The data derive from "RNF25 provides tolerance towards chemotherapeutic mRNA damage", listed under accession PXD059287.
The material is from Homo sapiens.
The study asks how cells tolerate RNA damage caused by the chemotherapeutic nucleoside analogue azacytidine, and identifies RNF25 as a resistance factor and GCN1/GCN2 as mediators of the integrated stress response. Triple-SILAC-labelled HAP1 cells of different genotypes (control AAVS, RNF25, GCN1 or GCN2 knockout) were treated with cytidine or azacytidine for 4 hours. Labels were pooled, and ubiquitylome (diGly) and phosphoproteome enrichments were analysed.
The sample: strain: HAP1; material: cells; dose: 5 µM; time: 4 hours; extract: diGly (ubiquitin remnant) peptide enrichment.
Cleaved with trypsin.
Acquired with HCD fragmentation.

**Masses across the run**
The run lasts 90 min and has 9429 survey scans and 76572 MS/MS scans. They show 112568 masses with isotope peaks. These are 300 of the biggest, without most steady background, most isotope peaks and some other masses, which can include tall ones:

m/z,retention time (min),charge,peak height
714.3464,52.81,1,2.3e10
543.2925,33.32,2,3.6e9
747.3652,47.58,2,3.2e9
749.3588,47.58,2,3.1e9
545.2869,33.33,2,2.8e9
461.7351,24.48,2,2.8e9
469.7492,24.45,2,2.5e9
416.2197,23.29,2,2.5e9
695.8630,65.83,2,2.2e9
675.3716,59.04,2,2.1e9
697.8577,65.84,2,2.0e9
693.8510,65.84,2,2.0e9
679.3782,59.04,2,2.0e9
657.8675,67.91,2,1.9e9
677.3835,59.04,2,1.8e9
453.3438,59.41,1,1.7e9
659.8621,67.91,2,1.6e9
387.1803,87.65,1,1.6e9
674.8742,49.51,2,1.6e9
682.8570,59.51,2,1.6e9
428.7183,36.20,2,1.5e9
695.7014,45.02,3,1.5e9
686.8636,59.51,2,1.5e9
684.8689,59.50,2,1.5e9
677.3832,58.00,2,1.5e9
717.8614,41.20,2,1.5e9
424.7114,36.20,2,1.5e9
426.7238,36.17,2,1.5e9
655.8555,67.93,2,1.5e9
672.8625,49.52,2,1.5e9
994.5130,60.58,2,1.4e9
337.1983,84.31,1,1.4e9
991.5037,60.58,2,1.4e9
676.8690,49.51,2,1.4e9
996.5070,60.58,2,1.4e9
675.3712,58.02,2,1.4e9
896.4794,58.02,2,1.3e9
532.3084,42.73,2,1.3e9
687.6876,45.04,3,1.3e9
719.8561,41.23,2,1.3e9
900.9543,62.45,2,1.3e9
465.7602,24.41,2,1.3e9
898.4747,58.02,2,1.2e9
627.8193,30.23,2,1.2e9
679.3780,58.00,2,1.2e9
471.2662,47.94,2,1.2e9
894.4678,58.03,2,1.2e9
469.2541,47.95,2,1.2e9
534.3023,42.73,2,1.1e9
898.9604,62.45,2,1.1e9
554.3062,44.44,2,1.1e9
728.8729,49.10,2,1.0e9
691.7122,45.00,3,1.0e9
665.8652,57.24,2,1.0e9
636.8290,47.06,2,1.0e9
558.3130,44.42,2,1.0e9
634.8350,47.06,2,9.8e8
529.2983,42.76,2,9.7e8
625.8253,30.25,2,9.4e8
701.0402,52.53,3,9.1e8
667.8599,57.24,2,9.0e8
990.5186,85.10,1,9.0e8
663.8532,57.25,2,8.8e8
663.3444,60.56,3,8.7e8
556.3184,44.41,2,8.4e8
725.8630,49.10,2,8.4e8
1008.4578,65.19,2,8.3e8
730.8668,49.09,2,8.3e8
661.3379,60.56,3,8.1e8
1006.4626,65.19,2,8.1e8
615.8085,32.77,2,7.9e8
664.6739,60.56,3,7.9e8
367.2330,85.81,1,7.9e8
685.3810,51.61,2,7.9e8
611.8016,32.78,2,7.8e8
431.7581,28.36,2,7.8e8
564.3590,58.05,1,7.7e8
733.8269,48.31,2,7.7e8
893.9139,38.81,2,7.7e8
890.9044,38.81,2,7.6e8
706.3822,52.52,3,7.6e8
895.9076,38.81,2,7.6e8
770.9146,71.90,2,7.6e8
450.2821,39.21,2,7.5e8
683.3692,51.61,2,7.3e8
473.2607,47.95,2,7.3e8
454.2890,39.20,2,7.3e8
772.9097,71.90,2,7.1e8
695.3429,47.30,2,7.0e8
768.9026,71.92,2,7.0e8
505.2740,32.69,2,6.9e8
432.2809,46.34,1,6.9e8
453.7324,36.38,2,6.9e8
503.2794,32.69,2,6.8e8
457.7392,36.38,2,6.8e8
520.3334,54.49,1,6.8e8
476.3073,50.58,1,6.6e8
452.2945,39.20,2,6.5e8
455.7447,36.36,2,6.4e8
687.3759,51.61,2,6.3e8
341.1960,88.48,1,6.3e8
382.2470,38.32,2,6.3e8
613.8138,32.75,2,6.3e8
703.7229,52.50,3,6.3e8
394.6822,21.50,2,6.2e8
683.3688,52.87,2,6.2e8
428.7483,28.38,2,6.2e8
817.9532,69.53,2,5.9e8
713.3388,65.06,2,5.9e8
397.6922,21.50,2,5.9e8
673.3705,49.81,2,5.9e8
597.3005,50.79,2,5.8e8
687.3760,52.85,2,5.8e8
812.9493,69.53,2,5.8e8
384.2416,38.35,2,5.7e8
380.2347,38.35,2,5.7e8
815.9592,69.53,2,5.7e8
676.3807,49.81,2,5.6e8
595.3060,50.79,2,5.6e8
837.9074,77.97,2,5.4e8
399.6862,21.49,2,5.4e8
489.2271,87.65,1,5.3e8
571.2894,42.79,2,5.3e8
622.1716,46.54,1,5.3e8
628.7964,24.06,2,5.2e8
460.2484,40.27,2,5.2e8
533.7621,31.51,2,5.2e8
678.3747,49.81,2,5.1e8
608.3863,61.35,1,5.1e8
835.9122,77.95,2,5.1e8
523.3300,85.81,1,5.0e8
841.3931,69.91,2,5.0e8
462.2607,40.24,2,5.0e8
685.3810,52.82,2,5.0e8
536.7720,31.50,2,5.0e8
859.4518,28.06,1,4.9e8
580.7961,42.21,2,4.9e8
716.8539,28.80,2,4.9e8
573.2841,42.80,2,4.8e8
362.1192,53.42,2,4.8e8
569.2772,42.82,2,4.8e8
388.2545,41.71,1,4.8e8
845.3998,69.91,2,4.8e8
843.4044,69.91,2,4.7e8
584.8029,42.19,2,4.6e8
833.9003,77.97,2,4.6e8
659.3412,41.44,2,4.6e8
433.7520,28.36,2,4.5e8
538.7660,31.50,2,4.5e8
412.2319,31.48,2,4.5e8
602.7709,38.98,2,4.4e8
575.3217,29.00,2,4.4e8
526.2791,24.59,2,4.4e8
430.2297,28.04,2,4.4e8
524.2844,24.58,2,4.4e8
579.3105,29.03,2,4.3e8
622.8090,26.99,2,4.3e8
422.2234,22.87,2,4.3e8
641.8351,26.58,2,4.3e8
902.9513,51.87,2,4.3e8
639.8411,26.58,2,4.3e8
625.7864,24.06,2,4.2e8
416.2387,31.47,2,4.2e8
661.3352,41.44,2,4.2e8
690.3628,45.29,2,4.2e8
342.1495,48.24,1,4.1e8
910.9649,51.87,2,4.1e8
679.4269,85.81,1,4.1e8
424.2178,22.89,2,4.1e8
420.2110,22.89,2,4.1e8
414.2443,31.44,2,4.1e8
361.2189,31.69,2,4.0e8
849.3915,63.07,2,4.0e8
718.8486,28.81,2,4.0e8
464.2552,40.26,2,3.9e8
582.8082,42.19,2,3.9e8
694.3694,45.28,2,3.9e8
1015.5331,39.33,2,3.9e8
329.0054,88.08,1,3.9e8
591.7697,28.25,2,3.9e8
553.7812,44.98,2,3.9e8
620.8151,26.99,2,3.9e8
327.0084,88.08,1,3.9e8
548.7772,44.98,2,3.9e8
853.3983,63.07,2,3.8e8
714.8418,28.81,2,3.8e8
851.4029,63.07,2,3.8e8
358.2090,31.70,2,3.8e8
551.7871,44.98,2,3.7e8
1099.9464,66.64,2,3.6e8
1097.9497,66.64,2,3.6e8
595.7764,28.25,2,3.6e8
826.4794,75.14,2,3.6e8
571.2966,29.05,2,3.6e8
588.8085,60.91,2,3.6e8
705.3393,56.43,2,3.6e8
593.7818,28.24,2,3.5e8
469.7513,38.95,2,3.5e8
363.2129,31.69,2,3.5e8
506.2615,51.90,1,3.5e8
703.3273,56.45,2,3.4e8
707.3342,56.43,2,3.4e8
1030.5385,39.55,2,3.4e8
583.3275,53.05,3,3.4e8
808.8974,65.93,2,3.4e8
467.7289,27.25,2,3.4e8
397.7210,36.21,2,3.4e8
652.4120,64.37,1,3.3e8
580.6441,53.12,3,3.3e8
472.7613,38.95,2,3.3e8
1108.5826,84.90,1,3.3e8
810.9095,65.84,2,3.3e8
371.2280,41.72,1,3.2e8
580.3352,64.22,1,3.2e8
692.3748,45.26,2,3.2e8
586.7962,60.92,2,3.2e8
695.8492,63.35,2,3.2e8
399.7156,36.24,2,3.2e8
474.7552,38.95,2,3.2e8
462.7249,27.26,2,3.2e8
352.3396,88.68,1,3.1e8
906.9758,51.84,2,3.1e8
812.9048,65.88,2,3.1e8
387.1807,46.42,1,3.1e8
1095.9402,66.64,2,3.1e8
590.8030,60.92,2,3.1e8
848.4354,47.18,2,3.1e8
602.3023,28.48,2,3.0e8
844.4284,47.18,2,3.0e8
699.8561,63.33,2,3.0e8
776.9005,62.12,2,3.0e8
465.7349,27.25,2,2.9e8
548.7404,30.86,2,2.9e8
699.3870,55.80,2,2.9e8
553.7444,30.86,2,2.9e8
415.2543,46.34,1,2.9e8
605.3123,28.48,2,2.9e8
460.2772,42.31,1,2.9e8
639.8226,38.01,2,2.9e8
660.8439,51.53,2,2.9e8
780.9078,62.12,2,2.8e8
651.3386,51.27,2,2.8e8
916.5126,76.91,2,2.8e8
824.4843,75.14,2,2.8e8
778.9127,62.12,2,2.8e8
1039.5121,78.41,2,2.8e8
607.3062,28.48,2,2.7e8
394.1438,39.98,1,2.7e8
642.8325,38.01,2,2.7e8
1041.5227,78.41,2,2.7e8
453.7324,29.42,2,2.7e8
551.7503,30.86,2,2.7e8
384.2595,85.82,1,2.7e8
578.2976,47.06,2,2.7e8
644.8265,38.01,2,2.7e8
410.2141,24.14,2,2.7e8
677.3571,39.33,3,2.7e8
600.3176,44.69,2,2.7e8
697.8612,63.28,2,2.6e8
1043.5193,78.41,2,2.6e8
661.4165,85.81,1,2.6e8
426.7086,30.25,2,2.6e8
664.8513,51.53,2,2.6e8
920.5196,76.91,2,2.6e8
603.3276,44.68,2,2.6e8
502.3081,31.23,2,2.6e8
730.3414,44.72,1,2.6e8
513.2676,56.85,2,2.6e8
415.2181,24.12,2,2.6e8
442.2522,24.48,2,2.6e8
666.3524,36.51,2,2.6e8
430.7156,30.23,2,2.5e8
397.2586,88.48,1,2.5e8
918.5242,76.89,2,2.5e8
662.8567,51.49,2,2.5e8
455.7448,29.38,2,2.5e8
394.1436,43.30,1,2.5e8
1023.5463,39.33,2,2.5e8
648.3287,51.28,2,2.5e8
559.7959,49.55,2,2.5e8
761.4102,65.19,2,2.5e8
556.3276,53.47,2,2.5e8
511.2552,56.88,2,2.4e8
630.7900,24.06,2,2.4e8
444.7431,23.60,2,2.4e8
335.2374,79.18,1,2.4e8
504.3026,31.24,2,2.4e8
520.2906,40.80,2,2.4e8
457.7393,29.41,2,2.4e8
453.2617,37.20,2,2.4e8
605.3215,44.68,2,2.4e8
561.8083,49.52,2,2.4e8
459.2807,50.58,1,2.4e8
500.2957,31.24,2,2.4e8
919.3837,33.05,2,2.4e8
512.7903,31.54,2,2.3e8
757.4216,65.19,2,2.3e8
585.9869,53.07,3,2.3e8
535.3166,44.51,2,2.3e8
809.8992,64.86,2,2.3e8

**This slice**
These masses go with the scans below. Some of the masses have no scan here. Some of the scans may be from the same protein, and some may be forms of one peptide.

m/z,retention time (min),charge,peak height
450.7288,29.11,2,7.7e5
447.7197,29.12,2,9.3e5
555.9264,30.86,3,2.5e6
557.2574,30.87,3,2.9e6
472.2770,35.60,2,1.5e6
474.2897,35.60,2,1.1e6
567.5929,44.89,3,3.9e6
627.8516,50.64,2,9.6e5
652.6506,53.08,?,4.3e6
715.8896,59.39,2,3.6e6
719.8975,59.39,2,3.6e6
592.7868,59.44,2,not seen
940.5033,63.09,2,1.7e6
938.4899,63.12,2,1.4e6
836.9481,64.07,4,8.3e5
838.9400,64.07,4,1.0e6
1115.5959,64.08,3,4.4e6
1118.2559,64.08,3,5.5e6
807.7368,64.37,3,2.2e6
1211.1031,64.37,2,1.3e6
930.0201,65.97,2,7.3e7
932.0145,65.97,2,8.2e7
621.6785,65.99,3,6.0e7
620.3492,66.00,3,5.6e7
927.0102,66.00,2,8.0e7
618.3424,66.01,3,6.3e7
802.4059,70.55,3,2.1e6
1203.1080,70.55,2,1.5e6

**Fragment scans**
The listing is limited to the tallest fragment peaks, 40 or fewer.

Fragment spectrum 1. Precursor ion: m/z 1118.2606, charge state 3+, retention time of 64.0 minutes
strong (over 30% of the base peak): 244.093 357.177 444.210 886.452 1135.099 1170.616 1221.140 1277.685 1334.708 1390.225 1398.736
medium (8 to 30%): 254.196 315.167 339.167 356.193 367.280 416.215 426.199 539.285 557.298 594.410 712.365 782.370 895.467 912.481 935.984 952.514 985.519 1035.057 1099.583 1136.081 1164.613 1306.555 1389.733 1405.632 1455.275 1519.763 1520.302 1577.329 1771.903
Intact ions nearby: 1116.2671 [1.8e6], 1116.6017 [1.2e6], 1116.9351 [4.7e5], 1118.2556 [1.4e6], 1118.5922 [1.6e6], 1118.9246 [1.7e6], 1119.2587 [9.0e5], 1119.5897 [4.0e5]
Ions assigned:
| m/z | ion |
|---|---|
| 254.196 | y(2) |
| 367.280 | y(3) |
| 594.410 | y(5) |
| 952.514 | y(8) |
| 1164.613 | y(10) |
| 1771.903 | y(15) |
| 886.452 | y(15)(2+) |
| 935.984 | y(16)(2+) |
| 985.519 | y(17)(2+) |
| 1035.057 | y(18)(2+) |
| 1099.583 | y(19)(2+) |
| 1135.099 | y(20)(2+) |
| 1170.616 | y(21)(2+) |
| 1221.140 | y(22)(2+) |
| 1277.685 | y(23)(2+) |
| 1334.708 | y(24)(2+) |
| 1398.736 | y(25)(2+) |
| 1455.275 | y(26)(2+) |
| 315.167 | b(3) |
| 444.210 | b(4) |
| 557.298 | b(5) |
| 912.481 | b(8) |
| 1389.733 | y(25)-H2O(2+) |
| 1390.225 | y(25)-NH3(2+) |
| 426.199 | b(4)-H2O |
| 539.285 | b(5)-H2O |
| 782.370 | b(7)-NH3 |
| 895.467 | b(8)-NH3 |
| 416.215 | a(4) |
| 244.093 | internal-NE |
| 339.167 | internal-NEL-H2O |
| 356.193 | internal-LQN |
| 357.177 | internal-NEL |
Assignment: TVNELQNLTAAEVVVPR(+10.01)DQTPDENDQVIVK(+8.01)
Confidence: 90%
Lower-ranked matches: none found

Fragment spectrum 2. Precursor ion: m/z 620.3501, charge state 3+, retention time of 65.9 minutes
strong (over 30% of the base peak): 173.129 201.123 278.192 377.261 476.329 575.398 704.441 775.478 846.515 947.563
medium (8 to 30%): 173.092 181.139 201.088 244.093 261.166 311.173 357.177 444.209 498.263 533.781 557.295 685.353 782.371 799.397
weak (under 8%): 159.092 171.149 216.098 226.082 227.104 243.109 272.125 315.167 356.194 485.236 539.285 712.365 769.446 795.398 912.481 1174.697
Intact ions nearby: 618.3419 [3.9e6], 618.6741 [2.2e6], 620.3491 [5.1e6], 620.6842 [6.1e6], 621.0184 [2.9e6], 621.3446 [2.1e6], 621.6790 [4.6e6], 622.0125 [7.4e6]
Against scan 1, this peptide measures about 1493.73 Da lighter. Shared peaks include that scan's b(3), b(4), b(5) and b(8).
Ions assigned:
| m/z | ion |
|---|---|
| 181.139 | y(1) |
| 278.192 | y(2) |
| 377.261 | y(3) |
| 476.329 | y(4) |
| 575.398 | y(5) |
| 704.441 | y(6) |
| 775.478 | y(7) |
| 846.515 | y(8) |
| 947.563 | y(9) |
| 1174.697 | y(11) |
| 201.123 | b(2) |
| 315.167 | b(3) |
| 444.209 | b(4) |
| 557.295 | b(5) |
| 685.353 | b(6) |
| 799.397 | b(7) |
| 912.481 | b(8) |
| 261.166 | y(2)-NH3 |
| 539.285 | b(5)-H2O |
| 782.371 | b(7)-NH3 |
| 173.129 | a(2) |
| 173.092 | internal-TA |
| 201.088 | internal-AE |
| 216.098 | internal-NE-CO |
| 226.082 | internal-NE-H2O |
| 243.109 | internal-QN |
| 244.093 | internal-NE |
| 272.125 | internal-AAE |
| 356.194 | internal-LQN |
| 357.177 | internal-NEL |
| 485.236 | internal-NELQ |
Assignment: TVNELQNLTAAEVVVPR(+6.02)
Confidence: 99%
Lower-ranked matches: none found

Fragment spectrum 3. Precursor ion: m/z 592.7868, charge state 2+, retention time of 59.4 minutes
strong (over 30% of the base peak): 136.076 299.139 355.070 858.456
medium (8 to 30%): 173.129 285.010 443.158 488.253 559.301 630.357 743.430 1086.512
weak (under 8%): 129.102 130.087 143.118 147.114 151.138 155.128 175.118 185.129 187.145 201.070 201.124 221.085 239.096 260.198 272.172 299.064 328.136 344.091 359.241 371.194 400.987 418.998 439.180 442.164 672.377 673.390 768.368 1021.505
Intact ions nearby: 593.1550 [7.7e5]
Ions assigned:
| m/z | ion |
|---|---|
| 147.114 | y(1) |
| 260.198 | y(2) |
| 488.253 | y(3) |
| 559.301 | y(4) |
| 672.377 | y(5) |
| 743.430 | y(6) |
| 858.456 | y(7) |
| 1021.505 | y(8) |
| 442.164 | b(3) |
| 129.102 | y(1)-H2O |
| 130.087 | y(1)-NH3 |
| 299.139 | a(2) |
| 185.129 | internal-AI |
| 371.194 | internal-DAIA |
| 136.076 | imm. Y |
Assignment: YYDAIAC[+125.0477]LK
Confidence: 90%
Lower-ranked matches: none found

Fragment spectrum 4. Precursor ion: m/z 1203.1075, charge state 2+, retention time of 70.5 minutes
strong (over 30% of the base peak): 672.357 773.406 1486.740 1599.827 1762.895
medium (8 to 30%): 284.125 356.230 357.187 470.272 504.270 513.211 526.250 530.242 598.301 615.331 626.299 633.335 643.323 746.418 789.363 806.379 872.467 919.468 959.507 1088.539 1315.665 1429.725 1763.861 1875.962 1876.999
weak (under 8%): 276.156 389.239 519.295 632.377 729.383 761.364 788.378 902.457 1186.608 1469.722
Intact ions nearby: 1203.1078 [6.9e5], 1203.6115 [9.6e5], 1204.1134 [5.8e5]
Ions assigned:
| m/z | ion |
|---|---|
| 276.156 | y(2) |
| 389.239 | y(3) |
| 504.270 | y(4) |
| 672.357 | y(6) |
| 773.406 | y(7) |
| 872.467 | y(8) |
| 959.507 | y(9) |
| 1088.539 | y(10) |
| 1315.665 | y(12) |
| 1429.725 | y(13) |
| 1486.740 | y(14) |
| 1599.827 | y(15) |
| 1762.895 | y(16) |
| 1875.962 | y(17) |
| 530.242 | b(3) |
| 643.323 | b(4) |
| 806.379 | b(5) |
| 919.468 | b(6) |
| 1469.722 | y(14)-NH3 |
| 513.211 | b(3)-NH3 |
| 626.299 | b(4)-NH3 |
| 788.378 | b(5)-H2O |
| 789.363 | b(5)-NH3 |
| 902.457 | b(6)-NH3 |
| 1186.608 | b(9)-NH3 |
| 615.331 | a(4) |
| 284.125 | internal-PAD |
| 356.230 | internal-K(+114.04)L |
| 357.187 | internal-NK(+114.04) |
| 470.272 | internal-NK(+114.04)L |
| 519.295 | internal-K(+114.04)LY |
| 526.250 | internal-PADLE |
| 632.377 | internal-K(+114.04)LYI |
| 633.335 | internal-NK(+114.04)LY |
Assignment: (+42.01)-MNK(+114.04)LYIGNLNESVTPADLEK
Confidence: 99%
Lower-ranked matches: none found

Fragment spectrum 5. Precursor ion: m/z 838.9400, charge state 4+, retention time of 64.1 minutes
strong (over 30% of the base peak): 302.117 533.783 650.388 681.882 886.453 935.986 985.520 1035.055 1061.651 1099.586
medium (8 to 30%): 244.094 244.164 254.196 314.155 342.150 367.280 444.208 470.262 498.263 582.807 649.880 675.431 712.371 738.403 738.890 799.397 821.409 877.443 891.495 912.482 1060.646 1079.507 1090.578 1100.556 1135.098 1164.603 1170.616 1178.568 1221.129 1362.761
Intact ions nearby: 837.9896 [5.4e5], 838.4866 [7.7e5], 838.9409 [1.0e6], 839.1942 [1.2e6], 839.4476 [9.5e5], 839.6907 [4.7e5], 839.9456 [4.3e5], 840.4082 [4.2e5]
The same neutral mass as scan 1, at another charge and at about the same time. Recurring here: that scan's y(15)(2+), y(16)(2+), y(17)(2+), y(18)(2+), y(19)(2+), y(20)(2+), y(21)(2+) and y(22)(2+).
Ions assigned:
| m/z | ion |
|---|---|
| 254.196 | y(2) |
| 367.280 | y(3) |
| 1164.603 | y(10) |
| 582.807 | y(10)(2+) |
| 886.453 | y(15)(2+) |
| 935.986 | y(16)(2+) |
| 985.520 | y(17)(2+) |
| 1035.055 | y(18)(2+) |
| 1099.586 | y(19)(2+) |
| 1135.098 | y(20)(2+) |
| 1170.616 | y(21)(2+) |
| 1221.129 | y(22)(2+) |
| 444.208 | b(4) |
| 799.397 | b(7) |
| 912.482 | b(8) |
| 877.443 | y(15)-H2O(2+) |
| 1090.578 | y(19)-H2O(2+) |
| 244.094 | internal-NE |
Assignment: TVNELQNLTAAEVVVPR(+10.01)DQTPDENDQVIVK(+8.01)
Confidence: 90%
Lower-ranked matches: none found

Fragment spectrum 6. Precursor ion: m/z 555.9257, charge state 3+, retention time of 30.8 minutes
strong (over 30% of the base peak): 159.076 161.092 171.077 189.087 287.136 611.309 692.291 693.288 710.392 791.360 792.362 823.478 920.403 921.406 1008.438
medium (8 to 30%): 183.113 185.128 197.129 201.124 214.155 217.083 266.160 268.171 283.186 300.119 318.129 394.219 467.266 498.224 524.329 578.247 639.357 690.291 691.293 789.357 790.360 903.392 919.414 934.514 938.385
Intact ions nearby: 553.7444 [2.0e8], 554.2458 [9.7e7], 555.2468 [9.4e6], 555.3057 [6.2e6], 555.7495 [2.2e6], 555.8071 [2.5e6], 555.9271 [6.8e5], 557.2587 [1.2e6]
Ions assigned:
| m/z | ion |
|---|---|
| 268.171 | y(2) |
| 498.224 | y(4) |
| 611.309 | y(5) |
| 197.129 | b(2)-H2O |
| 938.385 | b(9)-H2O |
Assignment: TLHSDDEGTVLDDSR(+6.02)
Confidence: 60%
Lower-ranked matches: none found

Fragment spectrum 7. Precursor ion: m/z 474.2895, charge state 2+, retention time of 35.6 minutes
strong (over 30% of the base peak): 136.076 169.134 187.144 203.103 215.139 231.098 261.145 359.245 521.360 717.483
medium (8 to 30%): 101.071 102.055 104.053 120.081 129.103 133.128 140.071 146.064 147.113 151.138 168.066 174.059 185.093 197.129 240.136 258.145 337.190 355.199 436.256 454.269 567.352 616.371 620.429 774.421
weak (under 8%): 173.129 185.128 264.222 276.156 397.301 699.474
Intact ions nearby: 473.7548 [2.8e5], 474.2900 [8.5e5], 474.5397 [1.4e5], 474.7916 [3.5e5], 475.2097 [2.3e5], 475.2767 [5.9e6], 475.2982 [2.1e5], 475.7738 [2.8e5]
Ions assigned:
| m/z | ion |
|---|---|
| 151.138 | y(1) |
| 264.222 | y(2) |
| 521.360 | y(5) |
| 620.429 | y(6) |
| 717.483 | y(7) |
| 359.245 | y(7)(2+) |
| 231.098 | b(2) |
| 133.128 | y(1)-H2O |
| 699.474 | y(7)-H2O |
| 203.103 | a(2) |
| 169.134 | internal-PV-CO |
| 197.129 | internal-PV |
| 240.136 | internal-VGT-H2O |
| 258.145 | internal-VGT |
| 355.199 | internal-PVGT |
| 454.269 | internal-PVGTV |
| 567.352 | internal-PVGTVL |
| 102.055 | imm. E |
Assignment: TEPVGTVLK(+4.03)
Confidence: 99%
Lower-ranked matches: none found

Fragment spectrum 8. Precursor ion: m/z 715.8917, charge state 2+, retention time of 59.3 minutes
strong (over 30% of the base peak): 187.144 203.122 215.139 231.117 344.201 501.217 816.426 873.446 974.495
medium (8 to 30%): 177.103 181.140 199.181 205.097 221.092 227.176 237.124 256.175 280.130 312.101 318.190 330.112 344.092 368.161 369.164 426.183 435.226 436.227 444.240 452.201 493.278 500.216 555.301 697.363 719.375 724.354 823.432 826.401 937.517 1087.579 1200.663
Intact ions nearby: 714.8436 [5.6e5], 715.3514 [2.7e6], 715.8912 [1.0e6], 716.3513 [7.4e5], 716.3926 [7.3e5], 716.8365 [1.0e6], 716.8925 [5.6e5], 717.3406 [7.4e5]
Ions assigned:
| m/z | ion |
|---|---|
| 493.278 | y(4) |
| 719.375 | y(6) |
| 816.426 | y(7) |
| 873.446 | y(8) |
| 974.495 | y(9) |
| 1087.579 | y(10) |
| 1200.663 | y(11) |
| 231.117 | b(2) |
| 344.201 | b(3) |
| 203.122 | a(2) |
| 187.144 | internal-IT-CO |
| 199.181 | internal-II-CO |
| 215.139 | internal-IT |
| 227.176 | internal-II |
Assignment: MVIITGPPEAQFK
Confidence: 99%
Lower-ranked matches: none found

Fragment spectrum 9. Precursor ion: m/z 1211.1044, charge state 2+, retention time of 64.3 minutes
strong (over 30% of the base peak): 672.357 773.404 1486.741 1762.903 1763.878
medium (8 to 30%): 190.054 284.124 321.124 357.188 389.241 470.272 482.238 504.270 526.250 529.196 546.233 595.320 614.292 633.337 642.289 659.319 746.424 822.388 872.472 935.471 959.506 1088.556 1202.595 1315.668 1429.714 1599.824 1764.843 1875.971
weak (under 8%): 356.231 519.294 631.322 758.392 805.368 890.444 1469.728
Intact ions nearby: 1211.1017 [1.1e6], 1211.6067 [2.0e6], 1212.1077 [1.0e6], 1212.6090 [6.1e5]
Compared with scan 4, the neutral mass is about 15.99 Da heavier. Shared peaks include that scan's y(9), y(10), y(12), y(13), y(14), y(15), y(16) and y(17). Shifted by that mass: that scan's b(3) to 546.233, b(4) to 659.319, b(5) to 822.388, b(6) to 935.471.
Ions assigned:
| m/z | ion |
|---|---|
| 389.241 | y(3) |
| 504.270 | y(4) |
| 672.357 | y(6) |
| 773.404 | y(7) |
| 872.472 | y(8) |
| 959.506 | y(9) |
| 1088.556 | y(10) |
| 1202.595 | y(11) |
| 1315.668 | y(12) |
| 1429.714 | y(13) |
| 1486.741 | y(14) |
| 1599.824 | y(15) |
| 1762.903 | y(16) |
| 1875.971 | y(17) |
| 190.054 | b(1) |
| 546.233 | b(3) |
| 659.319 | b(4) |
| 822.388 | b(5) |
| 935.471 | b(6) |
| 1469.728 | y(14)-NH3 |
| 482.238 | b(3)-CH4SO |
| 595.320 | b(4)-CH4SO |
| 642.289 | b(4)-NH3 |
| 631.322 | a(4) |
| 284.124 | internal-PAD |
| 356.231 | internal-K(+114.04)L |
| 357.188 | internal-NK(+114.04) |
| 470.272 | internal-NK(+114.04)L |
| 519.294 | internal-K(+114.04)LY |
| 526.250 | internal-PADLE |
| 633.337 | internal-NK(+114.04)LY |
Assignment: (+42.01)-M(+15.99)NK(+114.04)LYIGNLNESVTPADLEK
Confidence: 99%
Lower-ranked matches: none found

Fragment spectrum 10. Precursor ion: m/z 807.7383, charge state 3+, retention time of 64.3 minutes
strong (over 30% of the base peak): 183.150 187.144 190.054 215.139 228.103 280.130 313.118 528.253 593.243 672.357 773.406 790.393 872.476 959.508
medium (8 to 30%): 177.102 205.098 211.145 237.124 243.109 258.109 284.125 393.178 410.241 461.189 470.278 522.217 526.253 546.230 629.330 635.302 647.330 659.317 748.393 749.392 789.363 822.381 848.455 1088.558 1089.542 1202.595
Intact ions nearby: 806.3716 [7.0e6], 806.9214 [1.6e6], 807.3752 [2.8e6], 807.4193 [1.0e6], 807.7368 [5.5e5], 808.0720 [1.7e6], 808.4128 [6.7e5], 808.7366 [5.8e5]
Same neutral mass as scan 9, at another charge and at about the same time. Recurring here: scan 9's b(4), b(5), y(6), y(7), y(8), y(9), y(10) and y(11).
Ions assigned:
| m/z | ion |
|---|---|
| 672.357 | y(6) |
| 773.406 | y(7) |
| 872.476 | y(8) |
| 959.508 | y(9) |
| 1088.558 | y(10) |
| 1202.595 | y(11) |
| 190.054 | b(1) |
| 546.230 | b(3) |
| 659.317 | b(4) |
| 822.381 | b(5) |
| 284.125 | internal-PAD |
| 526.253 | internal-PADLE |
Assignment: (+42.01)-M(+15.99)NK(+114.04)LYIGNLNESVTPADLEK
Confidence: 99%
Lower-ranked matches: none found

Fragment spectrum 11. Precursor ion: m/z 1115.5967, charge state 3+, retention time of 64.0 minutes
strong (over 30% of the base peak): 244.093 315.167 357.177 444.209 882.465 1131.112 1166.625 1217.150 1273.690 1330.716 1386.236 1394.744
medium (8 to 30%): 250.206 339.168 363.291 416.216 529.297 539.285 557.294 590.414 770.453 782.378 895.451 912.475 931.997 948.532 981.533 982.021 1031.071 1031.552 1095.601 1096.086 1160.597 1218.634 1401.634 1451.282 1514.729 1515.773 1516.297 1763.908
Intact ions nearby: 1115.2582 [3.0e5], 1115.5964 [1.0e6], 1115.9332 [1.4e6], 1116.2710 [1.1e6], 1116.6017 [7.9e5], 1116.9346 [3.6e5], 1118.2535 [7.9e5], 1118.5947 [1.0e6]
Compared with scan 2, the neutral mass is about 1485.74 Da heavier. The peaks in common include scan 2's b(3), b(4), b(5) and b(8). Shifted by that mass: that scan's y(2) to 1763.908 (y(15) here).
Ions assigned:
| m/z | ion |
|---|---|
| 250.206 | y(2) |
| 363.291 | y(3) |
| 590.414 | y(5) |
| 948.532 | y(8) |
| 1763.908 | y(15) |
| 882.465 | y(15)(2+) |
| 931.997 | y(16)(2+) |
| 981.533 | y(17)(2+) |
| 1031.071 | y(18)(2+) |
| 1131.112 | y(20)(2+) |
| 1166.625 | y(21)(2+) |
| 1217.150 | y(22)(2+) |
| 1273.690 | y(23)(2+) |
| 1330.716 | y(24)(2+) |
| 1394.744 | y(25)(2+) |
| 1451.282 | y(26)(2+) |
| 315.167 | b(3) |
| 444.209 | b(4) |
| 557.294 | b(5) |
| 912.475 | b(8) |
| 1386.236 | y(25)-NH3(2+) |
| 539.285 | b(5)-H2O |
| 895.451 | b(8)-NH3 |
| 416.216 | a(4) |
| 529.297 | a(5) |
| 244.093 | internal-NE |
| 339.168 | internal-NEL-H2O |
| 357.177 | internal-NEL |
Assignment: TVNELQNLTAAEVVVPR(+6.02)DQTPDENDQVIVK(+4.03)
Confidence: 99%
Lower-ranked matches: none found

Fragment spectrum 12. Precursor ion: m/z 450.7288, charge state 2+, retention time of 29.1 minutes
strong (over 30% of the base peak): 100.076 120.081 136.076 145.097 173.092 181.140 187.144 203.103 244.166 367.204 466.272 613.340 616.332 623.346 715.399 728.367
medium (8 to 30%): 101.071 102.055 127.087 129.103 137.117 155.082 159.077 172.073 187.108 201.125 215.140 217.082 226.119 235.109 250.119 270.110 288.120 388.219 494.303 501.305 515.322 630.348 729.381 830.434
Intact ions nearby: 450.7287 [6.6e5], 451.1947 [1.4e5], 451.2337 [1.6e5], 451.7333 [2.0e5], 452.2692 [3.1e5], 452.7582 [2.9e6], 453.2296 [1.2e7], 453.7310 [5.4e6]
Ions assigned:
| m/z | ion |
|---|---|
| 181.140 | y(1) |
| 367.204 | y(3) |
| 466.272 | y(4) |
| 613.340 | y(5) |
| 728.367 | y(6) |
| 173.092 | b(2) |
| 288.120 | b(3) |
| 155.082 | b(2)-H2O |
| 270.110 | b(3)-H2O |
| 145.097 | a(2) |
| 217.082 | internal-TD |
| 120.081 | imm. F |
Assignment: ATDFVADR(+6.02)
Confidence: 99%
Lower-ranked matches: none found

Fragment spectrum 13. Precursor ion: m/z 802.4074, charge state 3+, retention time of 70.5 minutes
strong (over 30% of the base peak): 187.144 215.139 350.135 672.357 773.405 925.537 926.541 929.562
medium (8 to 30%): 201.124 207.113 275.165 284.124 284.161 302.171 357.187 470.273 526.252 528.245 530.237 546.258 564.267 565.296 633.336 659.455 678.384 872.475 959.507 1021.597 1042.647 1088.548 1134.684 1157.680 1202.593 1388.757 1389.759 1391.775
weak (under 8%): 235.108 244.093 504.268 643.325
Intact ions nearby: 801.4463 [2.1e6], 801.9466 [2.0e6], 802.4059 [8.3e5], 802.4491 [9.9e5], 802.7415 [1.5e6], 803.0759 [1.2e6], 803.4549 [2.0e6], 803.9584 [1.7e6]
Same neutral mass as scan 4, at another charge and at about the same time. Recurring here: scan 4's b(3), b(4), y(4), y(6), y(7), y(8), y(9) and y(10).
Ions assigned:
| m/z | ion |
|---|---|
| 504.268 | y(4) |
| 672.357 | y(6) |
| 773.405 | y(7) |
| 872.475 | y(8) |
| 959.507 | y(9) |
| 1088.548 | y(10) |
| 1202.593 | y(11) |
| 530.237 | b(3) |
| 643.325 | b(4) |
| 284.124 | internal-PAD |
| 470.273 | internal-NK(+114.04)L |
| 526.252 | internal-PADLE |
| 633.336 | internal-NK(+114.04)LY |
Assignment: (+42.01)-MNK(+114.04)LYIGNLNESVTPADLEK
Confidence: 90%
Lower-ranked matches: none found

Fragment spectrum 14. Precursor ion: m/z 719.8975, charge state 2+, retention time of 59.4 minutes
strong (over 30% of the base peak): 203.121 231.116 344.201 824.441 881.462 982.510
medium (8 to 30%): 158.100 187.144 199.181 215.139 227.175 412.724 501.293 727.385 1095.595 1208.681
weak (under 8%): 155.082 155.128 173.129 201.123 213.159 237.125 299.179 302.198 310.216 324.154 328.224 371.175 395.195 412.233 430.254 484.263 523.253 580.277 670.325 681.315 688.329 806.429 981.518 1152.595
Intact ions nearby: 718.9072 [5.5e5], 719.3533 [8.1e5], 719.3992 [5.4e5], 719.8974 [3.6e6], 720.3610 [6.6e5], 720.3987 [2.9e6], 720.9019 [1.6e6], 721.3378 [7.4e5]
Compared with scan 8, this peptide measures about 8.01 Da heavier. The peaks in common include that scan's b(2) and b(3). Moved by the same mass: that scan's y(4) to 501.293, y(6) to 727.385, y(7) to 824.441, y(8) to 881.462, y(9) to 982.510.
Ions assigned:
| m/z | ion |
|---|---|
| 155.128 | y(1) |
| 302.198 | y(2) |
| 430.254 | y(3) |
| 501.293 | y(4) |
| 727.385 | y(6) |
| 824.441 | y(7) |
| 412.724 | y(7)(2+) |
| 881.462 | y(8) |
| 982.510 | y(9) |
| 1095.595 | y(10) |
| 1208.681 | y(11) |
| 231.116 | b(2) |
| 344.201 | b(3) |
| 484.263 | y(4)-NH3 |
| 806.429 | y(7)-H2O |
| 203.121 | a(2) |
| 155.082 | internal-GP |
| 187.144 | internal-IT-CO |
| 199.181 | internal-II-CO |
| 213.159 | internal-VI |
| 215.139 | internal-IT |
| 227.175 | internal-II |
| 324.154 | internal-PPE |
| 328.224 | internal-IIT |
| 395.195 | internal-PPEA |
| 523.253 | internal-PPEAQ |
| 670.325 | internal-PPEAQF |
Assignment: MVIITGPPEAQFK(+8.01)
Confidence: 99%
Lower-ranked matches: none found

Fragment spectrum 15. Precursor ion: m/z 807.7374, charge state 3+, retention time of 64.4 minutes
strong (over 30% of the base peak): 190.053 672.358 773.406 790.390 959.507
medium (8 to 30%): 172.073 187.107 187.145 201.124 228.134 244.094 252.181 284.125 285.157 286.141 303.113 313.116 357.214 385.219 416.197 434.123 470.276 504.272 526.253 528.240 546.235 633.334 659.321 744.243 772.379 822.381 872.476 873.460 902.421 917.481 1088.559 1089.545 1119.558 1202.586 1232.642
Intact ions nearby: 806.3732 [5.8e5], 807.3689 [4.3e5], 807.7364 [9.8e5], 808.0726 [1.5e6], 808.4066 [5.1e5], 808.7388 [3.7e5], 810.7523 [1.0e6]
The same precursor as scan 10 and at about the same time. Recurring here: scan 10's b(4), b(5), y(6), y(7), y(8), y(9), y(10) and y(11).
Ions assigned:
| m/z | ion |
|---|---|
| 504.272 | y(4) |
| 672.358 | y(6) |
| 773.406 | y(7) |
| 872.476 | y(8) |
| 959.507 | y(9) |
| 1088.559 | y(10) |
| 1202.586 | y(11) |
| 190.053 | b(1) |
| 546.235 | b(3) |
| 659.321 | b(4) |
| 822.381 | b(5) |
| 172.073 | internal-GN |
| 187.107 | internal-SV |
| 201.124 | internal-VT |
| 228.134 | internal-NL |
| 244.094 | internal-NE |
| 284.125 | internal-PAD |
| 285.157 | internal-IGN |
| 470.276 | internal-NK(+114.04)L |
| 526.253 | internal-PADLE |
| 633.334 | internal-NK(+114.04)LY |
Assignment: (+42.01)-M(+15.99)NK(+114.04)LYIGNLNESVTPADLEK
Confidence: 99%
Lower-ranked matches: none found

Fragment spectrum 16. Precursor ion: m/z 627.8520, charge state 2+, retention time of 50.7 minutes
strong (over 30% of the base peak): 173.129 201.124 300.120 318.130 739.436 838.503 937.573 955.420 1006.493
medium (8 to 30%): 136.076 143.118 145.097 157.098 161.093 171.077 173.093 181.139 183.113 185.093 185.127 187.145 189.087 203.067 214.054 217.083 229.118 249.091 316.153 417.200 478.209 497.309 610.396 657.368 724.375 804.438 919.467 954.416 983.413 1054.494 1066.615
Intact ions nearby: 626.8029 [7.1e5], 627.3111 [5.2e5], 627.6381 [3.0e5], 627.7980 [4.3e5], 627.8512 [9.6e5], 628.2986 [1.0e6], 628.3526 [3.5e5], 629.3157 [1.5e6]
Ions assigned:
| m/z | ion |
|---|---|
| 185.127 | y(1) |
| 497.309 | y(4) |
| 610.396 | y(5) |
| 739.436 | y(6) |
| 838.503 | y(7) |
| 937.573 | y(8) |
| 1066.615 | y(9) |
| 189.087 | b(2) |
| 318.130 | b(3) |
| 417.200 | b(4) |
| 171.077 | b(2)-H2O |
| 300.120 | b(3)-H2O |
| 161.093 | a(2) |
| 201.124 | internal-EV-CO |
| 217.083 | internal-SE |
| 229.118 | internal-EV |
| 316.153 | internal-SEV |
Assignment: TSEVVEIQALR(+10.01)
Confidence: 99%
Lower-ranked matches: none found

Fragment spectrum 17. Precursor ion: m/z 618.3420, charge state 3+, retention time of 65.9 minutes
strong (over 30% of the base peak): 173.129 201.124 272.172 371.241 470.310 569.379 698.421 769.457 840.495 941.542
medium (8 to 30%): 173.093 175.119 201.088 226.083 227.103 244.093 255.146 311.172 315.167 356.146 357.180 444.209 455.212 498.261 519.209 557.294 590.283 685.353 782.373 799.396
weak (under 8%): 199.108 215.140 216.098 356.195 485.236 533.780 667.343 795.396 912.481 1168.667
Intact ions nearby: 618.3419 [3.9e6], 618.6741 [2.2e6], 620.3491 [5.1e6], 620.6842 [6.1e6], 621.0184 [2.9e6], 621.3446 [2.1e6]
Relative to scan 2, this peptide measures about 6.02 Da lighter. Shared peaks include that scan's b(2), b(3), b(4), b(5), b(6), b(7) and b(8). Moved by the same mass: scan 2's y(1) to 175.119, y(2) to 272.172, y(3) to 371.241, y(4) to 470.310, y(5) to 569.379.
Ions assigned:
| m/z | ion |
|---|---|
| 175.119 | y(1) |
| 272.172 | y(2) |
| 371.241 | y(3) |
| 470.310 | y(4) |
| 569.379 | y(5) |
| 698.421 | y(6) |
| 769.457 | y(7) |
| 840.495 | y(8) |
| 941.542 | y(9) |
| 1168.667 | y(11) |
| 201.124 | b(2) |
| 315.167 | b(3) |
| 444.209 | b(4) |
| 557.294 | b(5) |
| 685.353 | b(6) |
| 799.396 | b(7) |
| 912.481 | b(8) |
| 255.146 | y(2)-NH3 |
| 667.343 | b(6)-H2O |
| 782.373 | b(7)-NH3 |
| 173.129 | a(2) |
| 173.093 | internal-TA |
| 201.088 | internal-AE |
| 215.140 | internal-LT |
| 216.098 | internal-NE-CO |
| 226.083 | internal-NE-H2O |
| 244.093 | internal-NE |
| 356.195 | internal-LQN |
| 357.180 | internal-NEL |
| 485.236 | internal-NELQ |
Assignment: TVNELQNLTAAEVVVPR
Confidence: 99%
Lower-ranked matches: none found

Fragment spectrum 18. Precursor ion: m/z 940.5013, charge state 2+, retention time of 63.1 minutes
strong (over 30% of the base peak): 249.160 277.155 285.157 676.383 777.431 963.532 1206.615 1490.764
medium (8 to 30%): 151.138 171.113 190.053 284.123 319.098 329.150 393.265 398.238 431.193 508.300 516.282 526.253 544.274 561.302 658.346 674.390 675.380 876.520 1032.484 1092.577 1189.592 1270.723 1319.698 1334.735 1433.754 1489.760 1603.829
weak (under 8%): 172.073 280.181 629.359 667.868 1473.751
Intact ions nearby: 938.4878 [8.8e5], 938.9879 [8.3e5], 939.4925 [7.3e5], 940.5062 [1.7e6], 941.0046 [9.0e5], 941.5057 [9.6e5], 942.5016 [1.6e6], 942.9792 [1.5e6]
Ions assigned:
| m/z | ion |
|---|---|
| 151.138 | y(1) |
| 280.181 | y(2) |
| 393.265 | y(3) |
| 676.383 | y(6) |
| 777.431 | y(7) |
| 963.532 | y(9) |
| 1092.577 | y(10) |
| 1206.615 | y(11) |
| 1319.698 | y(12) |
| 1433.754 | y(13) |
| 1490.764 | y(14) |
| 277.155 | b(2) |
| 561.302 | b(5) |
| 674.390 | b(6) |
| 1189.592 | y(11)-NH3 |
| 1473.751 | y(14)-NH3 |
| 544.274 | b(5)-NH3 |
| 249.160 | a(2) |
| 171.113 | internal-IG |
| 172.073 | internal-GN |
| 284.123 | internal-PAD |
| 285.157 | internal-IGN |
| 398.238 | internal-IGNL |
| 526.253 | internal-PADLE |
Assignment: LYIGNLNESVTPADLEK(+4.03)
Confidence: 99%
Lower-ranked matches: none found

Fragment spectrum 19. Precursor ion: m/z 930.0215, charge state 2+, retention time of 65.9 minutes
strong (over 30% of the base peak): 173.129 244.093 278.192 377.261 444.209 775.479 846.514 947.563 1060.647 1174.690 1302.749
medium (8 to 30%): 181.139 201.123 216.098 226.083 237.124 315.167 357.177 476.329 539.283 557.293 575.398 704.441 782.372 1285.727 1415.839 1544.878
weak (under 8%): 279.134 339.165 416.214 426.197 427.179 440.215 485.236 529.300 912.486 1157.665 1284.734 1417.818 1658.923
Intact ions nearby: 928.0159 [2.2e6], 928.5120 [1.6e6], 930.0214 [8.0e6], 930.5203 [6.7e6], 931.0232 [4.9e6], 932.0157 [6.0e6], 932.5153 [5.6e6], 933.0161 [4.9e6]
The same neutral mass as scan 2, at another charge and at about the same time. The peaks in common include scan 2's y(3), y(4), y(5), y(6), y(7), y(8), y(9) and y(11).
Ions assigned:
| m/z | ion |
|---|---|
| 181.139 | y(1) |
| 278.192 | y(2) |
| 377.261 | y(3) |
| 476.329 | y(4) |
| 575.398 | y(5) |
| 704.441 | y(6) |
| 775.479 | y(7) |
| 846.514 | y(8) |
| 947.563 | y(9) |
| 1060.647 | y(10) |
| 1174.690 | y(11) |
| 1302.749 | y(12) |
| 1415.839 | y(13) |
| 1544.878 | y(14) |
| 1658.923 | y(15) |
| 201.123 | b(2) |
| 315.167 | b(3) |
| 444.209 | b(4) |
| 557.293 | b(5) |
| 912.486 | b(8) |
| 1157.665 | y(11)-NH3 |
| 1284.734 | y(12)-H2O |
| 1285.727 | y(12)-NH3 |
| 426.197 | b(4)-H2O |
| 427.179 | b(4)-NH3 |
| 539.283 | b(5)-H2O |
| 782.372 | b(7)-NH3 |
| 173.129 | a(2) |
| 416.214 | a(4) |
| 529.300 | a(5) |
| 216.098 | internal-NE-CO |
| 226.083 | internal-NE-H2O |
| 244.093 | internal-NE |
| 339.165 | internal-NEL-H2O |
| 357.177 | internal-NEL |
| 485.236 | internal-NELQ |
Assignment: TVNELQNLTAAEVVVPR(+6.02)
Confidence: 99%
Lower-ranked matches: none found

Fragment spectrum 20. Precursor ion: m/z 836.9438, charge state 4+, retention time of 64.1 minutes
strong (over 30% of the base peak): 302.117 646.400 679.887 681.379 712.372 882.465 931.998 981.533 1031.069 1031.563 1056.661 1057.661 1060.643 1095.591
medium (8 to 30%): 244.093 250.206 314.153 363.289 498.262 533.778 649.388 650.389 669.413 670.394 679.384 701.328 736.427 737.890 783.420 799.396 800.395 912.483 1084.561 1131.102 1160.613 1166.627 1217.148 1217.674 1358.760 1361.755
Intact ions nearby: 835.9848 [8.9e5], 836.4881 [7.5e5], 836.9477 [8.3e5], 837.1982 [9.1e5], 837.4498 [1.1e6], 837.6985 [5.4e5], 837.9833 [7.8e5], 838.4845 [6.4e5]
Same neutral mass as scan 11, in a different charge state and at about the same time. The peaks in common include scan 11's y(3), y(15)(2+), y(16)(2+), y(17)(2+), y(18)(2+), y(20)(2+), y(21)(2+) and y(22)(2+).
Ions assigned:
| m/z | ion |
|---|---|
| 250.206 | y(2) |
| 363.289 | y(3) |
| 1160.613 | y(10) |
| 882.465 | y(15)(2+) |
| 931.998 | y(16)(2+) |
| 981.533 | y(17)(2+) |
| 1031.069 | y(18)(2+) |
| 1095.591 | y(19)(2+) |
| 1131.102 | y(20)(2+) |
| 1166.627 | y(21)(2+) |
| 1217.148 | y(22)(2+) |
| 799.396 | b(7) |
| 912.483 | b(8) |
| 1084.561 | b(10) |
| 1031.563 | y(18)(2+)+i |
Assignment: TVNELQNLTAAEVVVPR(+6.02)DQTPDENDQVIVK(+4.03)
Confidence: 90%
Lower-ranked matches: none found

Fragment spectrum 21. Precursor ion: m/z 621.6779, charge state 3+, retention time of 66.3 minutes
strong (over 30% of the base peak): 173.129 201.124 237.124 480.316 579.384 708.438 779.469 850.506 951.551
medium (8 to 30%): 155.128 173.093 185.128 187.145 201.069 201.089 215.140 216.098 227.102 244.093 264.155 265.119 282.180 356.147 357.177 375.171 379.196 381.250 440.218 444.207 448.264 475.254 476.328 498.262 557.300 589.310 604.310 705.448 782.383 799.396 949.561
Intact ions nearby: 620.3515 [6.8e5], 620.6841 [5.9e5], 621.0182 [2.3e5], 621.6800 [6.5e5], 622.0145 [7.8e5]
Against scan 17, this peptide measures about 10.01 Da heavier. Recurring here: scan 17's b(2), b(4), b(5) and b(7). Moved by the same mass: scan 17's y(1) to 185.128, y(2) to 282.180, y(3) to 381.250, y(4) to 480.316, y(5) to 579.384.
Ions assigned:
| m/z | ion |
|---|---|
| 185.128 | y(1) |
| 282.180 | y(2) |
| 381.250 | y(3) |
| 480.316 | y(4) |
| 579.384 | y(5) |
| 708.438 | y(6) |
| 779.469 | y(7) |
| 850.506 | y(8) |
| 951.551 | y(9) |
| 201.124 | b(2) |
| 444.207 | b(4) |
| 557.300 | b(5) |
| 799.396 | b(7) |
| 782.383 | b(7)-NH3 |
| 173.129 | a(2) |
| 173.093 | internal-TA |
| 187.145 | internal-LT-CO |
| 201.089 | internal-AE |
| 215.140 | internal-LT |
| 216.098 | internal-NE-CO |
| 244.093 | internal-NE |
| 357.177 | internal-NEL |
Assignment: TVNELQNLTAAEVVVPR(+10.01)
Confidence: 99%
Lower-ranked matches: none found

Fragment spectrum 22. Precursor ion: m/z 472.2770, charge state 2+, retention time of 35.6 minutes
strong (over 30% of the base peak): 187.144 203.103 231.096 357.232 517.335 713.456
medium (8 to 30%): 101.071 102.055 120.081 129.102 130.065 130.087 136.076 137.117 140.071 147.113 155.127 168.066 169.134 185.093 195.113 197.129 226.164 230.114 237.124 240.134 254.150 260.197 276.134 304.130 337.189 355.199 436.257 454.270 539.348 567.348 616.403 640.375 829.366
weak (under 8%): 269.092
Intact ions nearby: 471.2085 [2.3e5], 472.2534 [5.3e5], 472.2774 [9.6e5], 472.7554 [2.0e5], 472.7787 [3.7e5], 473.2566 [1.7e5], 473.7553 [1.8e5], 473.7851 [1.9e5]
Compared with scan 7, this peptide measures about 4.02 Da lighter. Recurring here: scan 7's b(2). Shifted by that mass: that scan's y(1) to 147.113, y(2) to 260.197, y(5) to 517.335, y(6) to 616.403, y(7) to 713.456.
Ions assigned:
| m/z | ion |
|---|---|
| 147.113 | y(1) |
| 260.197 | y(2) |
| 517.335 | y(5) |
| 616.403 | y(6) |
| 713.456 | y(7) |
| 357.232 | y(7)(2+) |
| 231.096 | b(2) |
| 129.102 | y(1)-H2O |
| 130.087 | y(1)-NH3 |
| 203.103 | a(2) |
| 169.134 | internal-PV-CO |
| 197.129 | internal-PV |
| 254.150 | internal-PVG |
| 355.199 | internal-PVGT |
| 567.348 | internal-PVGTVL |
| 102.055 | imm. E |
Assignment: TEPVGTVLK
Confidence: 99%
Lower-ranked matches: none found

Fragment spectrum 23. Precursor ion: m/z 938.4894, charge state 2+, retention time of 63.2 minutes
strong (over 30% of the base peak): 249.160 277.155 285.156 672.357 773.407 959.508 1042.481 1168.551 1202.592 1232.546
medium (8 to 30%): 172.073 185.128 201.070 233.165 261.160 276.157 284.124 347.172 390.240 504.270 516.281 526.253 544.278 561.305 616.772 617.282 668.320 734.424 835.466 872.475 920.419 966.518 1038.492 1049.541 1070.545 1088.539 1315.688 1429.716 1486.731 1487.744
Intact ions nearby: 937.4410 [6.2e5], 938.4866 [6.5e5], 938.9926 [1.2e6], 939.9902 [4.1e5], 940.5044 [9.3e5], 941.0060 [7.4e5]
Against scan 18, the neutral mass is about 4.02 Da lighter. Shared peaks include scan 18's b(2) and b(5). Moved by the same mass: that scan's y(2) to 276.157, y(6) to 672.357, y(7) to 773.407, y(9) to 959.508, y(11) to 1202.592.
Ions assigned:
| m/z | ion |
|---|---|
| 276.157 | y(2) |
| 504.270 | y(4) |
| 672.357 | y(6) |
| 773.407 | y(7) |
| 872.475 | y(8) |
| 959.508 | y(9) |
| 1202.592 | y(11) |
| 1315.688 | y(12) |
| 1429.716 | y(13) |
| 1486.731 | y(14) |
| 277.155 | b(2) |
| 390.240 | b(3) |
| 561.305 | b(5) |
| 1487.744 | b(14) |
| 1070.545 | y(10)-H2O |
| 544.278 | b(5)-NH3 |
| 249.160 | a(2) |
| 172.073 | internal-GN |
| 284.124 | internal-PAD |
| 285.156 | internal-IGN |
| 526.253 | internal-PADLE |
Assignment: LYIGNLNESVTPADLEK
Confidence: 99%
Lower-ranked matches: none found

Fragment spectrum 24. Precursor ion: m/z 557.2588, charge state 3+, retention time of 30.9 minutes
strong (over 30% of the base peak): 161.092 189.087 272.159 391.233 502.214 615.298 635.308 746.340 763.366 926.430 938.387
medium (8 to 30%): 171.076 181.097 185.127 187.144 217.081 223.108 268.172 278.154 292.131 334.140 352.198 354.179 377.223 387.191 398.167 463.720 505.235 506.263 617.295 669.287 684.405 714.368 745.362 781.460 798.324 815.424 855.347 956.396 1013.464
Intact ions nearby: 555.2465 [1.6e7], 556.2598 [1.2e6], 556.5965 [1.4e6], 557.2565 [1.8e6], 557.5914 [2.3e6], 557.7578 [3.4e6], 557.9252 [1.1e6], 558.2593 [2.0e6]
Ions assigned:
| m/z | ion |
|---|---|
| 185.127 | y(1) |
| 272.159 | y(2) |
| 387.191 | y(3) |
| 502.214 | y(4) |
| 615.298 | y(5) |
| 714.368 | y(6) |
| 352.198 | b(3) |
| 669.287 | b(6) |
| 798.324 | b(7) |
| 855.347 | b(8) |
| 956.396 | b(9) |
| 938.387 | b(9)-H2O |
| 187.144 | a(2) |
Assignment: TLHSDDEGTVLDDSR(+10.01)
Confidence: 99%
Lower-ranked matches: none found

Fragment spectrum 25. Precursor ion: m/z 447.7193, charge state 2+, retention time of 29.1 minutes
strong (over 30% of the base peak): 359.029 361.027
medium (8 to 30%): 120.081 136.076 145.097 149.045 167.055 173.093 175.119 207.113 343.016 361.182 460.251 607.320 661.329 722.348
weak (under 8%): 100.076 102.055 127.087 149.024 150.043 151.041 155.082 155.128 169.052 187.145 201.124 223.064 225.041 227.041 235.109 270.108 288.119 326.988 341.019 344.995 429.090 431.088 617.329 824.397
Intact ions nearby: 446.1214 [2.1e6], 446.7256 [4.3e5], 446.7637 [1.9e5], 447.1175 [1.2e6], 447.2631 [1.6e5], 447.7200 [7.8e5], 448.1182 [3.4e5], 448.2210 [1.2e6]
Compared with scan 12, the neutral mass is about 6.02 Da lighter. The peaks in common include that scan's b(2) and b(3). Moved by the same mass: scan 12's y(1) to 175.119, y(3) to 361.182, y(4) to 460.251, y(5) to 607.320, y(6) to 722.348.
Ions assigned:
| m/z | ion |
|---|---|
| 175.119 | y(1) |
| 361.182 | y(3) |
| 460.251 | y(4) |
| 607.320 | y(5) |
| 722.348 | y(6) |
| 173.093 | b(2) |
| 288.119 | b(3) |
| 155.082 | b(2)-H2O |
| 270.108 | b(3)-H2O |
| 145.097 | a(2) |
| 120.081 | imm. F |
Assignment: ATDFVADR
Confidence: 99%
Lower-ranked matches: none found

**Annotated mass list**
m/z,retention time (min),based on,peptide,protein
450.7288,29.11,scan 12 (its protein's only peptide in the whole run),ATDFVADR(+6.02),IDH2 (rests on one peptide)
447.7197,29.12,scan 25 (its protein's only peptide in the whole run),ATDFVADR,IDH2 (rests on one peptide)
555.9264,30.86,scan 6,TLHSDDEGTVLDDSR(+6.02) (uncertain),"AIP, if the peptide is right"
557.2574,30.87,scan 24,TLHSDDEGTVLDDSR(+10.01),AIP
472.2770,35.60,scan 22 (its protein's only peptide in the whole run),TEPVGTVLK,PTGR3 (rests on one peptide)
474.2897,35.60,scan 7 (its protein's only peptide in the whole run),TEPVGTVLK(+4.03),PTGR3 (rests on one peptide)
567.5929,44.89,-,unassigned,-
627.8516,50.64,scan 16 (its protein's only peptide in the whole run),TSEVVEIQALR(+10.01),HSPBAP1 (rests on one peptide)
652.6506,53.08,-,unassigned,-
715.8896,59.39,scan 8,MVIITGPPEAQFK,IGF2BP1 (or a close relative)
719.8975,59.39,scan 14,MVIITGPPEAQFK(+8.01),IGF2BP1 (or a close relative)
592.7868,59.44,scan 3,YYDAIAC[+125.0477]LK,AIP
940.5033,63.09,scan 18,LYIGNLNESVTPADLEK(+4.03),IGF2BP1
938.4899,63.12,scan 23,LYIGNLNESVTPADLEK,IGF2BP1
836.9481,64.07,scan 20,TVNELQNLTAAEVVVPR(+6.02)DQTPDENDQVIVK(+4.03),IGF2BP1
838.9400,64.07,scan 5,TVNELQNLTAAEVVVPR(+10.01)DQTPDENDQVIVK(+8.01),IGF2BP1
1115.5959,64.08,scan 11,TVNELQNLTAAEVVVPR(+6.02)DQTPDENDQVIVK(+4.03),IGF2BP1
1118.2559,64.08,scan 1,TVNELQNLTAAEVVVPR(+10.01)DQTPDENDQVIVK(+8.01),IGF2BP1
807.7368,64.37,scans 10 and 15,(+42.01)-M(+15.99)NK(+114.04)LYIGNLNESVTPADLEK,IGF2BP1
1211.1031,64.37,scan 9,(+42.01)-M(+15.99)NK(+114.04)LYIGNLNESVTPADLEK,IGF2BP1
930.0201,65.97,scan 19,TVNELQNLTAAEVVVPR(+6.02),IGF2BP1
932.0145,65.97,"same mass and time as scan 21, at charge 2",TVNELQNLTAAEVVVPR(+10.01),IGF2BP1
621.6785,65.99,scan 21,TVNELQNLTAAEVVVPR(+10.01),IGF2BP1
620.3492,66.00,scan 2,TVNELQNLTAAEVVVPR(+6.02),IGF2BP1
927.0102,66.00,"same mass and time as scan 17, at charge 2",TVNELQNLTAAEVVVPR,IGF2BP1
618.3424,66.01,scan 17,TVNELQNLTAAEVVVPR,IGF2BP1
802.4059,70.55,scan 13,(+42.01)-MNK(+114.04)LYIGNLNESVTPADLEK,IGF2BP1
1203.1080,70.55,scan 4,(+42.01)-MNK(+114.04)LYIGNLNESVTPADLEK,IGF2BP1

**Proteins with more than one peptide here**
- Scans 1, 2, 4, 5, 8, 9, 10, 11, 13, 14, 15, 17, 18, 19, 20, 21 and 23: 5 peptides of Insulin-like growth factor 2 mRNA-binding protein 1 (IGF2BP1, Q9NZI8). These scans cover residues 1-20, 453-465 and 509-538 of its 577 residues. 1 of the peptides could also come from a close relative.
- Scans 3 and 24: 2 peptides of AH receptor-interacting protein (AIP, O00170). These scans cover residues 40-54 and 202-210 of its 330 residues. Scan 6 may belong here too.